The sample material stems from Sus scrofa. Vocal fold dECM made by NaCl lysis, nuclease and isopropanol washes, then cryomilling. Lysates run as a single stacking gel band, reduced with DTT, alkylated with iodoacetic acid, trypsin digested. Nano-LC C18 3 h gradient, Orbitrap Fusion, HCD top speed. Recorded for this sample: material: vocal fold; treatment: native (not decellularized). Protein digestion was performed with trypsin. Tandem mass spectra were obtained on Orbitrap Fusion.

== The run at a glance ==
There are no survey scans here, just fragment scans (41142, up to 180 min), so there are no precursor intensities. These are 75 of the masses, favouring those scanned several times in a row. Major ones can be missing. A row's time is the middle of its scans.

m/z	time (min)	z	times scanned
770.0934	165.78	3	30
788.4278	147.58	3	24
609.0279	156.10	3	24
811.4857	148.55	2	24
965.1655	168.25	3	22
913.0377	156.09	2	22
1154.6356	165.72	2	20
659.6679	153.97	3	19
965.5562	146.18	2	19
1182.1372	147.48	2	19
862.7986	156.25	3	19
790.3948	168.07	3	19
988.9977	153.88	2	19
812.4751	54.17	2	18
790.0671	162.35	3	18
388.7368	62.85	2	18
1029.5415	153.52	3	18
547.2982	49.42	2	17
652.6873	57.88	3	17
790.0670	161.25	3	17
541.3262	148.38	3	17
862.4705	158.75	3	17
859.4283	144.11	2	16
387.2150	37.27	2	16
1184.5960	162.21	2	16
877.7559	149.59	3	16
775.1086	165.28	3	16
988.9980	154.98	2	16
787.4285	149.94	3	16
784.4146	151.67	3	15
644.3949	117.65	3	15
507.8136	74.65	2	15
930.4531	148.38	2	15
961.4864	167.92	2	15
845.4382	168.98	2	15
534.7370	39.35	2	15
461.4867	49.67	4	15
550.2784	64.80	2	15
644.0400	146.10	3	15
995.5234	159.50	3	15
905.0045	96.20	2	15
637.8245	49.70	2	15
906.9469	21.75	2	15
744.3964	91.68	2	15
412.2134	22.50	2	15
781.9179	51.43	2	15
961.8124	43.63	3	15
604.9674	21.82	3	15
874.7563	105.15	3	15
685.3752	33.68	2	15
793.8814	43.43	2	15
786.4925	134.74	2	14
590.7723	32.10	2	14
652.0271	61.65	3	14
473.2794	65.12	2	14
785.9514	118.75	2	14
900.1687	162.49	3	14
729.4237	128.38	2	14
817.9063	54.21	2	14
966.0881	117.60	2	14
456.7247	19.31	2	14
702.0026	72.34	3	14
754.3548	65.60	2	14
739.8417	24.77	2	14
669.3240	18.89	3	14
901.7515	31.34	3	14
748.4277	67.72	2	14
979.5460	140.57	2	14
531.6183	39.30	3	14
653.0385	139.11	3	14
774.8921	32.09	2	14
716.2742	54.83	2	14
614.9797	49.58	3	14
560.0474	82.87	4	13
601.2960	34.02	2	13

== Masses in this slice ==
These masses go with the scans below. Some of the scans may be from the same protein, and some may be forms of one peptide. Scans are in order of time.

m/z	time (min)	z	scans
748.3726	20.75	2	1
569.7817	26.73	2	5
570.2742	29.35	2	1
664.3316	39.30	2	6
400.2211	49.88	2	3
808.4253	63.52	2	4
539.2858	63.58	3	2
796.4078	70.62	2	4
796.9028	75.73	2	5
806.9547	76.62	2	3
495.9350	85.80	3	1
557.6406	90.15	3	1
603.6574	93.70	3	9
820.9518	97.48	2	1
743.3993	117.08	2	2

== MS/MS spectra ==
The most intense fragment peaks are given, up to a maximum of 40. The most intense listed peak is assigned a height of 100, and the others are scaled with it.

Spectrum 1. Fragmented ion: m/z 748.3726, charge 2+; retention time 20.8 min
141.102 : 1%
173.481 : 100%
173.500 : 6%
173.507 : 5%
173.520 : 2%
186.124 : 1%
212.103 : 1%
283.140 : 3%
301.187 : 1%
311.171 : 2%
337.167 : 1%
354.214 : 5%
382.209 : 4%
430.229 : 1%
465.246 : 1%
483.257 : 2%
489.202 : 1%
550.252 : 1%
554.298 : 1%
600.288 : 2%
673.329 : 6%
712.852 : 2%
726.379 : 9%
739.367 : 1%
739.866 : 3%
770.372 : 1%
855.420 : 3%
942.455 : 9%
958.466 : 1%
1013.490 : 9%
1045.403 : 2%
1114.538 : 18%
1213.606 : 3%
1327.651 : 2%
Assigned peaks: 301.187 y(3), 430.229 y(4), 726.379 y(7), 855.420 y(8), 942.455 y(9), 1013.490 y(10), 1114.538 y(11), 1213.606 y(12), 1327.651 y(13), 712.852 y(14)++, 283.140 b(3), 382.209 b(4), 483.257 b(5), 554.298 b(6), 770.372 b(8), 465.246 b(5)-H2O, 141.102 a(2), 354.214 a(4), 739.367 parent-H2O++, 739.866 parent-NH3++, 311.171 internal-PNV
Likeliest peptide: APNVTASEPAQEGPK 99%
From: Adenylate kinase 2, mitochondrial (AK2, A0A8D1JLC3)

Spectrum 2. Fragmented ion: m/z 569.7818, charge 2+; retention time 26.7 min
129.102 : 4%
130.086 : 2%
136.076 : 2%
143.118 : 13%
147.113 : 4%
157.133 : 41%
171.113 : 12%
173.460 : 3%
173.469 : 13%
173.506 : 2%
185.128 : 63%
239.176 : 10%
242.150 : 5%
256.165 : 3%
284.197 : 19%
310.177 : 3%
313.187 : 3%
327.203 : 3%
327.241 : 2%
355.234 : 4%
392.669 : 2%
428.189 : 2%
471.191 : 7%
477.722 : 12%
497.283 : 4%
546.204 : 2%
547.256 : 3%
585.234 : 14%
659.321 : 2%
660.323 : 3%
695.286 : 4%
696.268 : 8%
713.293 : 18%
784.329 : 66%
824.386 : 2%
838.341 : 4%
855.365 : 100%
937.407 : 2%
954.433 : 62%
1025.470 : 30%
Assigned peaks: 147.113 y(1), 310.177 y(2), 471.191 y(3), 585.234 y(4), 713.293 y(5), 784.329 y(6), 392.669 y(6)++, 855.365 y(7), 428.189 y(7)++, 954.433 y(8), 477.722 y(8)++, 1025.470 y(9), 185.128 b(2), 284.197 b(3), 355.234 b(4), 129.102 y(1)-H2O, 130.086 y(1)-NH3, 696.268 y(5)-NH3, 838.341 y(7)-NH3, 937.407 y(8)-NH3, 157.133 a(2), 327.241 a(4), 143.118 internal-AV-CO, 171.113 internal-AV, 242.150 internal-AVA, 313.187 internal-AVAA, 136.076 imm Y
Likeliest peptide: IAVAAQNC(cm)YK 99%
From: Triosephosphate isomerase (TPI1, Q29371)

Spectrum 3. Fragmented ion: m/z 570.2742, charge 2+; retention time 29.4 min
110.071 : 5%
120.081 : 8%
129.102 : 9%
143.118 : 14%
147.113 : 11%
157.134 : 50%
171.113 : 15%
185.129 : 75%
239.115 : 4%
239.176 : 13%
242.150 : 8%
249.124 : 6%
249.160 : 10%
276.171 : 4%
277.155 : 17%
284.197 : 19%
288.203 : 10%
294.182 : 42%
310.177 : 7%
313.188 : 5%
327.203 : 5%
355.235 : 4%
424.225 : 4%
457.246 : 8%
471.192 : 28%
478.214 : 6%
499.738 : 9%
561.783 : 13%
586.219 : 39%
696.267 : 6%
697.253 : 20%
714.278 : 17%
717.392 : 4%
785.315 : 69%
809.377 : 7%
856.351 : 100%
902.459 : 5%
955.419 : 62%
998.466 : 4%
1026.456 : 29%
Against scan 2, this peptide measures about 0.98 Da heavier. Shared peaks include that scan's b(2), b(3), b(4), y(1), y(2) and y(3). Shifted by that mass: scan 2's y(4) to 586.219, y(5) to 714.278, y(6) to 785.315, y(7) to 856.351, y(8) to 955.419.
Assigned peaks: 147.113 y(1), 310.177 y(2), 471.192 y(3), 586.219 y(4), 714.278 y(5), 785.315 y(6), 856.351 y(7), 955.419 y(8), 478.214 y(8)++, 1026.456 y(9), 185.129 b(2), 284.197 b(3), 355.235 b(4), 129.102 y(1)-H2O, 697.253 y(5)-NH3, 157.134 a(2), 143.118 internal-AV-CO, 171.113 internal-AV, 242.150 internal-AVA, 313.188 internal-AVAA
Likeliest peptide: IAVAAQN(deam)C(cm)YK 99%
From: Triosephosphate isomerase (TPI1, Q29371)

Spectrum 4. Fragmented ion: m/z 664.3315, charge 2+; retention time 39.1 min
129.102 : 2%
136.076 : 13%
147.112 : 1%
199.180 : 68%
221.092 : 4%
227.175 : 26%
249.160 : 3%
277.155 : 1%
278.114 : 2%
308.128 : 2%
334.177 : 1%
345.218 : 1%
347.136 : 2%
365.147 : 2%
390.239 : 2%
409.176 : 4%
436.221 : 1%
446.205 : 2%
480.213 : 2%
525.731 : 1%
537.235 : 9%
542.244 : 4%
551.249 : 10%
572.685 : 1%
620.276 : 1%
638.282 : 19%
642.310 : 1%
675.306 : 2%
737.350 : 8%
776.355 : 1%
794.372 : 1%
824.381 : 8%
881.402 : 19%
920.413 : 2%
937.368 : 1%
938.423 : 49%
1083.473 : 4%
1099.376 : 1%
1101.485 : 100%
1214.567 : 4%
Assigned peaks: 147.112 y(1), 308.128 y(2), 409.176 y(3), 480.213 y(4), 537.235 y(5), 638.282 y(6), 737.350 y(7), 824.381 y(8), 881.402 y(9), 938.423 y(10), 1101.485 y(11), 551.249 y(11)++, 1214.567 y(12), 227.175 b(2), 390.239 b(3), 129.102 y(1)-H2O, 620.276 y(6)-H2O, 920.413 y(10)-H2O, 1083.473 y(11)-H2O, 542.244 y(11)-H2O++, 199.180 a(2), 221.092 internal-YG, 249.160 internal-IY-CO, 277.155 internal-IY, 278.114 internal-YGG, 334.177 internal-IYG, 365.147 internal-YGGS, 136.076 imm Y
Likeliest peptide: IIYGGSVTGATC(cm)K 99%
From: Triosephosphate isomerase (TPI1, Q29371)

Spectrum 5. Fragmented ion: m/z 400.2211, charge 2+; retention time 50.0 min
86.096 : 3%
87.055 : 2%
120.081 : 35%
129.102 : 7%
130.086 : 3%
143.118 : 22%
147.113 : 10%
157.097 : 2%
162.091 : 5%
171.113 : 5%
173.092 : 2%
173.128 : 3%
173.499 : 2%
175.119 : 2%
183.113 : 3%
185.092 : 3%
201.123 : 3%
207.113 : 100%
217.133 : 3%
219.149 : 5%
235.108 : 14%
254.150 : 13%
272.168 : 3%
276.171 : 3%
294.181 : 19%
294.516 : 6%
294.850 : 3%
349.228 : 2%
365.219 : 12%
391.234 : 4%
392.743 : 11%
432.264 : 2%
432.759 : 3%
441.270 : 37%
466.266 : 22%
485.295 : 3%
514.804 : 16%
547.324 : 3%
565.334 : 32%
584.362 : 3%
Assigned peaks: 147.113 y(1), 294.181 y(2), 365.219 y(3), 466.266 y(4), 565.334 y(5), 235.108 b(2), 129.102 y(1)-H2O, 130.086 y(1)-NH3, 276.171 y(2)-H2O, 547.324 y(5)-H2O, 207.113 a(2), 173.092 internal-TA, 173.128 internal-VT-CO, 183.113 internal-VT-H2O, 201.123 internal-VT, 120.081 imm F
Likeliest peptide: SFVTAFK 99%
From: Protein disulfide-isomerase (A0A8D0U721)

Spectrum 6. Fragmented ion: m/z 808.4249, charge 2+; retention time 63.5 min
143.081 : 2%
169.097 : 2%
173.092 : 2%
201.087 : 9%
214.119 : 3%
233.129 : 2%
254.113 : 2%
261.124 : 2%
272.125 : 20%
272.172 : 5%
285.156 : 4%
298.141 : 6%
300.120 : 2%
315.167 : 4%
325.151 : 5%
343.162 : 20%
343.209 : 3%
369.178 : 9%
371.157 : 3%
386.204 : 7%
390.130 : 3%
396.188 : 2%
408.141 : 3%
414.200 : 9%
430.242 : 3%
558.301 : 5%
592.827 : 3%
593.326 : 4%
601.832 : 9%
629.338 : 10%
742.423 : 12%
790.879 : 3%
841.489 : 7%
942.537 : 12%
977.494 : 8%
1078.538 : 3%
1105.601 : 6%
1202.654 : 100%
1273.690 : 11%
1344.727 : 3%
Assigned peaks: 272.172 y(2), 343.209 y(3), 430.242 y(4), 558.301 y(5), 629.338 y(6), 742.423 y(7), 841.489 y(8), 942.537 y(9), 1105.601 y(10), 1202.654 y(11), 601.832 y(11)++, 1273.690 y(12), 1344.727 y(13), 201.087 b(2), 272.125 b(3), 343.162 b(4), 414.200 b(5), 592.827 y(11)-H2O++, 254.113 b(3)-H2O, 325.151 b(4)-H2O, 396.188 b(5)-H2O, 173.092 a(2), 315.167 a(4), 386.204 a(5), 143.081 internal-AA, 169.097 internal-AP, 214.119 internal-AAA, 233.129 internal-PY-CO, 261.124 internal-PY, 593.326 y(11)-H2O++ 13C
Likeliest peptide: AEAAAPYTVLAQSAPR 99%
From: Latent-transforming growth factor beta-binding protein 4 (A0A480IJJ4)

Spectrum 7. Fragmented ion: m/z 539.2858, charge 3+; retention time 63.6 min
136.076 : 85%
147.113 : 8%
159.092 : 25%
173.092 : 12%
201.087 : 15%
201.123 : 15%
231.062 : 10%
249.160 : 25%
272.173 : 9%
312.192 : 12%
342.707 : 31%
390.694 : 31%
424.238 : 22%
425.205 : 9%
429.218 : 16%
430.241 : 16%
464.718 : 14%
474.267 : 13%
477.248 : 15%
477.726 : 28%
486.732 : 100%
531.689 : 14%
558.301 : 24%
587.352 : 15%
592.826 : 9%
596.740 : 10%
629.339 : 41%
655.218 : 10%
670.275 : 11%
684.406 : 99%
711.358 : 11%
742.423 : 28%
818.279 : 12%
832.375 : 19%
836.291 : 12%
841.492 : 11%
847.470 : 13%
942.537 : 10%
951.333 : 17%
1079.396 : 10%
Same neutral mass as scan 6, in a different charge state and at about the same time. Recurring here: scan 6's b(2), y(2), y(4), y(5), y(6), y(7), y(8) and y(9).
Assigned peaks: 272.173 y(2), 430.241 y(4), 558.301 y(5), 629.339 y(6), 742.423 y(7), 841.492 y(8), 942.537 y(9), 201.087 b(2), 592.826 y(11)-H2O++, 173.092 a(2), 136.076 imm Y
Likeliest peptide: AEAAAPYTVLAQSAPR 99%
From: Latent-transforming growth factor beta-binding protein 4 (A0A480IJJ4)

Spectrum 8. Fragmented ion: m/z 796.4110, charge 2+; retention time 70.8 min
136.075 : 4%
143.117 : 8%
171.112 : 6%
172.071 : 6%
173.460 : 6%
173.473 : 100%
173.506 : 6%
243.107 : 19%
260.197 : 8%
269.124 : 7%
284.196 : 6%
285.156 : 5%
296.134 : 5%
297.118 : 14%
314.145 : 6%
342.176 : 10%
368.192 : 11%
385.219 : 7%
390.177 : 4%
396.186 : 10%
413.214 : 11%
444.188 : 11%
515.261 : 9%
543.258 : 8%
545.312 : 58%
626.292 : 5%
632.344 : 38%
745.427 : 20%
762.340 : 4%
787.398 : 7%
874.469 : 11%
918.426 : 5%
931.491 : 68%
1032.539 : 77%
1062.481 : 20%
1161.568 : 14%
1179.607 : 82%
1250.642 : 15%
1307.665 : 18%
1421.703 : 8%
Assigned peaks: 260.197 y(2), 545.312 y(5), 632.344 y(6), 745.427 y(7), 874.469 y(8), 931.491 y(9), 1032.539 y(10), 1179.607 y(11), 1250.642 y(12), 1307.665 y(13), 1421.703 y(14), 171.112 b(2), 285.156 b(3), 342.176 b(4), 413.214 b(5), 396.186 b(5)-NH3, 543.258 b(6)-NH3, 143.117 a(2), 385.219 a(5), 787.398 parent-H2O++, 172.071 internal-NG, 243.107 internal-ANG, 314.145 internal-ANGA, 390.177 internal-NGAF
Likeliest peptide: VANGAFTGEISPGMIK 99%
From: a variant or close relative of Triosephosphate isomerase (TPI1, Q29371)

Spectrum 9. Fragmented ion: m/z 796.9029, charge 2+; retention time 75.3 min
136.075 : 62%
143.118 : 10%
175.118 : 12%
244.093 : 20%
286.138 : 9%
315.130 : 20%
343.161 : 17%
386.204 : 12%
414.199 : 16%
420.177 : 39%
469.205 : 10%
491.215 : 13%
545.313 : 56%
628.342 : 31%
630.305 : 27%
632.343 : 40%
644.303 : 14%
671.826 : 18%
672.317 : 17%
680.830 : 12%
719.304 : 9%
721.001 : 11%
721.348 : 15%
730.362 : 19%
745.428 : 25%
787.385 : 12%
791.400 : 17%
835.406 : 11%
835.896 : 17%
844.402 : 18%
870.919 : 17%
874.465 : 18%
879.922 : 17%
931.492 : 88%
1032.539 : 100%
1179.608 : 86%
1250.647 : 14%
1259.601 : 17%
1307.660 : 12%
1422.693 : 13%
Relative to scan 8, this peptide measures about 0.98 Da heavier. Shared peaks include that scan's y(6), y(7), y(8), y(9), y(10), y(11), y(12) and y(13). Shifted by that mass: that scan's b(3) to 286.138, b(4) to 343.161, b(5) to 414.199, y(14) to 1422.693.
Assigned peaks: 545.313 y(5), 632.343 y(6), 745.428 y(7), 874.465 y(8), 931.492 y(9), 1032.539 y(10), 1179.608 y(11), 1250.647 y(12), 1307.660 y(13), 1422.693 y(14), 286.138 b(3), 343.161 b(4), 414.199 b(5), 644.303 b(7)-H2O, 143.118 a(2), 386.204 a(5), 244.093 internal-AN(deam)G, 315.130 internal-AN(deam)GA
Likeliest peptide: VAN(deam)GAFTGEISPGMIK 98%
From: a variant or close relative of Triosephosphate isomerase (TPI1, Q29371)

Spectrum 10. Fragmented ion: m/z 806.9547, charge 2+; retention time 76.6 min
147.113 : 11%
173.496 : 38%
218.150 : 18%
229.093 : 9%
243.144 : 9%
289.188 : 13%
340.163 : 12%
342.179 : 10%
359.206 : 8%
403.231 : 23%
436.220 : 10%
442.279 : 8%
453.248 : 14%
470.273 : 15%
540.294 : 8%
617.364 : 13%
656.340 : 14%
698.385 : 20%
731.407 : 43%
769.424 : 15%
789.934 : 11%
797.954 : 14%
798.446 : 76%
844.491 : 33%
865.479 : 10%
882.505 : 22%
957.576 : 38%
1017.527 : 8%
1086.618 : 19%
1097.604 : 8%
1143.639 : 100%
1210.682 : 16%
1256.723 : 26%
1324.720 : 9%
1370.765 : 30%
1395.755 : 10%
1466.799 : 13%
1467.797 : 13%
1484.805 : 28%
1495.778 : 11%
Assigned peaks: 147.113 y(1), 218.150 y(2), 289.188 y(3), 403.231 y(4), 617.364 y(6), 731.407 y(7), 844.491 y(8), 957.576 y(9), 1086.618 y(10), 1143.639 y(11), 1256.723 y(12), 1370.765 y(13), 1484.805 y(14), 243.144 b(2), 470.273 b(4), 656.340 b(6), 769.424 b(7), 882.505 b(8), 1097.604 b(10), 1210.682 b(11), 1324.720 b(12), 1395.755 b(13), 698.385 b(13)++, 1466.799 b(14), 340.163 b(3)-NH3, 453.248 b(4)-NH3, 865.479 b(8)-NH3, 540.294 b(10)-H2O++, 442.279 a(4), 797.954 parent-H2O++, 798.446 parent-NH3++, 229.093 internal-NN, 342.179 internal-NNL, 1467.797 b(14) 13C
Likeliest peptide: KNNLGELINTLNAAK 99%
From: Triosephosphate isomerase (TPI1, Q29371)

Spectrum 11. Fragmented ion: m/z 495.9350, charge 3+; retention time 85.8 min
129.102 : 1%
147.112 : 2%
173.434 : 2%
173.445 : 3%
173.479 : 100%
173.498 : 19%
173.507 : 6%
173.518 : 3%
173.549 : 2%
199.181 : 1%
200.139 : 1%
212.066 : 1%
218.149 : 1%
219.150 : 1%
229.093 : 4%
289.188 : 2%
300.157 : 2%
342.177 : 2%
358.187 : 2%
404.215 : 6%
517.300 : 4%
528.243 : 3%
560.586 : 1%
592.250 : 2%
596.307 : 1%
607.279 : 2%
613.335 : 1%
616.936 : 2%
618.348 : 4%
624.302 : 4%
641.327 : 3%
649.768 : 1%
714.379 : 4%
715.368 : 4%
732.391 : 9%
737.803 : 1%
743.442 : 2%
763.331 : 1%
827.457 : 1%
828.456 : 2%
Compared with scan 10, the neutral mass is about 127.11 Da lighter. The peaks in common include that scan's y(1), y(2) and y(3).
Assigned peaks: 147.112 y(1), 218.149 y(2), 289.188 y(3), 404.215 y(4), 517.300 y(5), 618.348 y(6), 732.391 y(7), 229.093 b(2), 342.177 b(3), 528.243 b(5), 641.327 b(6), 129.102 y(1)-H2O, 200.139 y(2)-H2O, 714.379 y(7)-H2O, 715.368 y(7)-NH3, 358.187 y(7)-NH3++, 827.457 y(8)-H2O, 828.456 y(8)-NH3, 212.066 b(2)-NH3, 624.302 b(6)-NH3, 613.335 a(6), 300.157 internal-LGE
Likeliest peptide: NNLGELINTLN(deam)AAK 99%
From: Triosephosphate isomerase (TPI1, Q29371)

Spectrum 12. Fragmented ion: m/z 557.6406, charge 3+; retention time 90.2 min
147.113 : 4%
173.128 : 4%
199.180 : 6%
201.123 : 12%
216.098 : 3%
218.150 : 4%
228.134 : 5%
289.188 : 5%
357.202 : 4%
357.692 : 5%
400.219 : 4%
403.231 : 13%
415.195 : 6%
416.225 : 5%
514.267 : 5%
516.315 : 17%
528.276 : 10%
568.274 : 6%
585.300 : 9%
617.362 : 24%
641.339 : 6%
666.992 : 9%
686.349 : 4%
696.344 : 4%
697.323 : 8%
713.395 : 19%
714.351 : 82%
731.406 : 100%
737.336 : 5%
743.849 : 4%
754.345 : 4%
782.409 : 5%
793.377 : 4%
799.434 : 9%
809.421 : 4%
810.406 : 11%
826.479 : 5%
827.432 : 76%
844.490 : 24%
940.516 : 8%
Against scan 10, this peptide measures about 58.01 Da heavier. Shared peaks include scan 10's y(1), y(2), y(3), y(4), y(6), y(7) and y(8). Moved by the same mass: that scan's b(4) to 528.276, b(7) to 827.432, b(8) to 940.516.
Assigned peaks: 147.113 y(1), 218.150 y(2), 289.188 y(3), 403.231 y(4), 516.315 y(5), 617.362 y(6), 731.406 y(7), 844.490 y(8), 415.195 b(3), 528.276 b(4), 585.300 b(5), 827.432 b(7), 940.516 b(8), 201.123 y(2)-NH3, 713.395 y(7)-H2O, 357.202 y(7)-H2O++, 357.692 y(7)-NH3++, 826.479 y(8)-H2O, 568.274 b(5)-NH3, 697.323 b(6)-NH3, 809.421 b(7)-H2O, 810.406 b(7)-NH3, 799.434 a(7), 216.098 internal-NT, 228.134 internal-NL, 400.219 internal-TLNA
Likeliest peptide: K(cm)NNLGELINTLNAAK 70%
From: Triosephosphate isomerase (TPI1, Q29371), if the peptide is right

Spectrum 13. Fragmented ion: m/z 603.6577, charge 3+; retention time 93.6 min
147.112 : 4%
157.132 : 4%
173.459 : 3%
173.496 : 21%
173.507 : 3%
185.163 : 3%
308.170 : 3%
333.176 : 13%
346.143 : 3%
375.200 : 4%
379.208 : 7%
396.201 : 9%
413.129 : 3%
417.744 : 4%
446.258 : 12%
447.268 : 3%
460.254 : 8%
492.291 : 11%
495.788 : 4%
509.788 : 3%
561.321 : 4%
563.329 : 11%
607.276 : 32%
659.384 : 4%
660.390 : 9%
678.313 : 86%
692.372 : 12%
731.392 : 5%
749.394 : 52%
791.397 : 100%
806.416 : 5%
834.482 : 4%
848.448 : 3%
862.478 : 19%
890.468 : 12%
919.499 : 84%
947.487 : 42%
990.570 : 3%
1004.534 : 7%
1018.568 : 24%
Assigned peaks: 147.112 y(1), 333.176 y(3), 446.258 y(4), 607.276 y(5), 678.313 y(6), 791.397 y(7), 396.201 y(7)++, 890.468 y(8), 947.487 y(9), 308.170 b(3), 379.208 b(4), 492.291 b(5), 563.329 b(6), 692.372 b(7), 749.394 b(8), 375.200 b(8)++, 862.478 b(9), 919.499 b(10), 460.254 b(10)++, 1018.568 b(11), 509.788 b(11)++, 834.482 a(9), 990.570 a(11), 346.143 internal-IAC(cm)
Likeliest peptide: VAHALAEGLGVIAC(cm)IGEK 99%
From: Triosephosphate isomerase (TPI1, Q29371)

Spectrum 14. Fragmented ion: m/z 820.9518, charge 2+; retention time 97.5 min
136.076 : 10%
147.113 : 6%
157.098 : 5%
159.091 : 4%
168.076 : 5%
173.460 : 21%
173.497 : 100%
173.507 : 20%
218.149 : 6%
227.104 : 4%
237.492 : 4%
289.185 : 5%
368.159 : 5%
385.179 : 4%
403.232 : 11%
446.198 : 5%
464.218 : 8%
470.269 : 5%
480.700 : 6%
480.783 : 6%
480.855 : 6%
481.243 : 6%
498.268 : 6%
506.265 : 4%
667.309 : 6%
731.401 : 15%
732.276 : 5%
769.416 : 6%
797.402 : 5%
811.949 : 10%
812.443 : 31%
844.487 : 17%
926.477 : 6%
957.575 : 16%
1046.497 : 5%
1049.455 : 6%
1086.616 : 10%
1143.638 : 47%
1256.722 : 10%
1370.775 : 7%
Relative to scan 10, this peptide measures about 27.99 Da heavier. Recurring here: that scan's y(4), y(7), y(8), y(9), y(10), y(11), y(12) and y(13). Shifted by that mass: that scan's b(4) to 498.268, b(7) to 797.402.
Assigned peaks: 147.113 y(1), 218.149 y(2), 289.185 y(3), 403.232 y(4), 731.401 y(7), 844.487 y(8), 957.575 y(9), 1086.616 y(10), 1143.638 y(11), 1256.722 y(12), 1370.775 y(13), 157.098 b(1), 385.179 b(3), 498.268 b(4), 797.402 b(7), 368.159 b(3)-NH3, 481.243 b(4)-NH3, 667.309 b(6)-NH3, 470.269 a(4), 769.416 a(7), 811.949 parent-H2O++, 812.443 parent-NH3++
Likeliest peptide: (fo)-KNNLGELINTLNAAK 85%
From: Triosephosphate isomerase (TPI1, Q29371)

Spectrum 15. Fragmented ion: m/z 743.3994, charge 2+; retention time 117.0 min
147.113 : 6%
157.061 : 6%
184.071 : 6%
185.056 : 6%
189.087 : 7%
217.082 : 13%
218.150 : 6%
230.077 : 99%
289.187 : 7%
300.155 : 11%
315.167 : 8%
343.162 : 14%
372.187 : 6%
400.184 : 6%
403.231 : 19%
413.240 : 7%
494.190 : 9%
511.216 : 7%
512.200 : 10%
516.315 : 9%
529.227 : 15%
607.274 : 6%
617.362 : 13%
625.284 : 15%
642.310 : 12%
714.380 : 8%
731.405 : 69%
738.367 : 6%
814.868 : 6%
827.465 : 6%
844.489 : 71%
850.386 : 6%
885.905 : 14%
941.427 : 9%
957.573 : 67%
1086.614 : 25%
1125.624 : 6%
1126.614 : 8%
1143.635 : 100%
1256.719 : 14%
The same neutral mass as scan 11, in a different charge state, but 31 min later. A modification may sit on another residue here, which would move the fragments between the two sites. Shared peaks include that scan's y(1), y(2) and y(3).
Assigned peaks: 147.113 y(1), 218.150 y(2), 289.187 y(3), 403.231 y(4), 516.315 y(5), 617.362 y(6), 731.405 y(7), 844.489 y(8), 957.573 y(9), 1086.614 y(10), 1143.635 y(11), 1256.719 y(12), 230.077 b(2), 343.162 b(3), 400.184 b(4), 529.227 b(5), 642.310 b(6), 714.380 y(7)-NH3, 827.465 y(8)-NH3, 1125.624 y(11)-H2O, 1126.614 y(11)-NH3, 511.216 b(5)-H2O, 512.200 b(5)-NH3, 625.284 b(6)-NH3, 738.367 b(7)-NH3, 315.167 a(3), 372.187 a(4), 300.155 internal-LGE, 413.240 internal-LGEL
Likeliest peptide: NN(deam)LGELINTLNAAK 60% / N(deam)NLGELINTLNAAK 40%
From: Triosephosphate isomerase (TPI1, Q29371)

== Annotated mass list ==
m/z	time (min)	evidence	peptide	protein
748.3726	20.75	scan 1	APNVTASEPAQEGPK	AK2
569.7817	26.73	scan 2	IAVAAQNC(cm)YK	TPI1
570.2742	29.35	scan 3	IAVAAQN(deam)C(cm)YK	TPI1
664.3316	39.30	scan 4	IIYGGSVTGATC(cm)K	TPI1
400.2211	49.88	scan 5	SFVTAFK	Protein disulfide-isomerase (A0A8D0U721)
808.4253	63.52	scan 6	AEAAAPYTVLAQSAPR	Latent-transforming growth factor beta-binding protein 4 (A0A480IJJ4)
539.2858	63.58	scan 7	AEAAAPYTVLAQSAPR	Latent-transforming growth factor beta-binding protein 4 (A0A480IJJ4)
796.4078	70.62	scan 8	VANGAFTGEISPGMIK	a variant or close relative of TPI1
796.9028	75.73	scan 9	VAN(deam)GAFTGEISPGMIK	a variant or close relative of TPI1
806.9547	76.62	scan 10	KNNLGELINTLNAAK	TPI1
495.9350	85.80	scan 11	NNLGELINTLN(deam)AAK	TPI1
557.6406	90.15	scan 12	K(cm)NNLGELINTLNAAK (uncertain)	TPI1, if the peptide is right
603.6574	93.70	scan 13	VAHALAEGLGVIAC(cm)IGEK	TPI1
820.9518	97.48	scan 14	(fo)-KNNLGELINTLNAAK	TPI1
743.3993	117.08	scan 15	NN(deam)LGELINTLNAAK (site uncertain)	TPI1

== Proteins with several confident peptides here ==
- Scans 2, 3, 4, 8, 9, 10, 11, 13, 14 and 15: 6 peptides of Triosephosphate isomerase (TPI1, Q29371) or of its close relatives. Scan 12 may belong here too.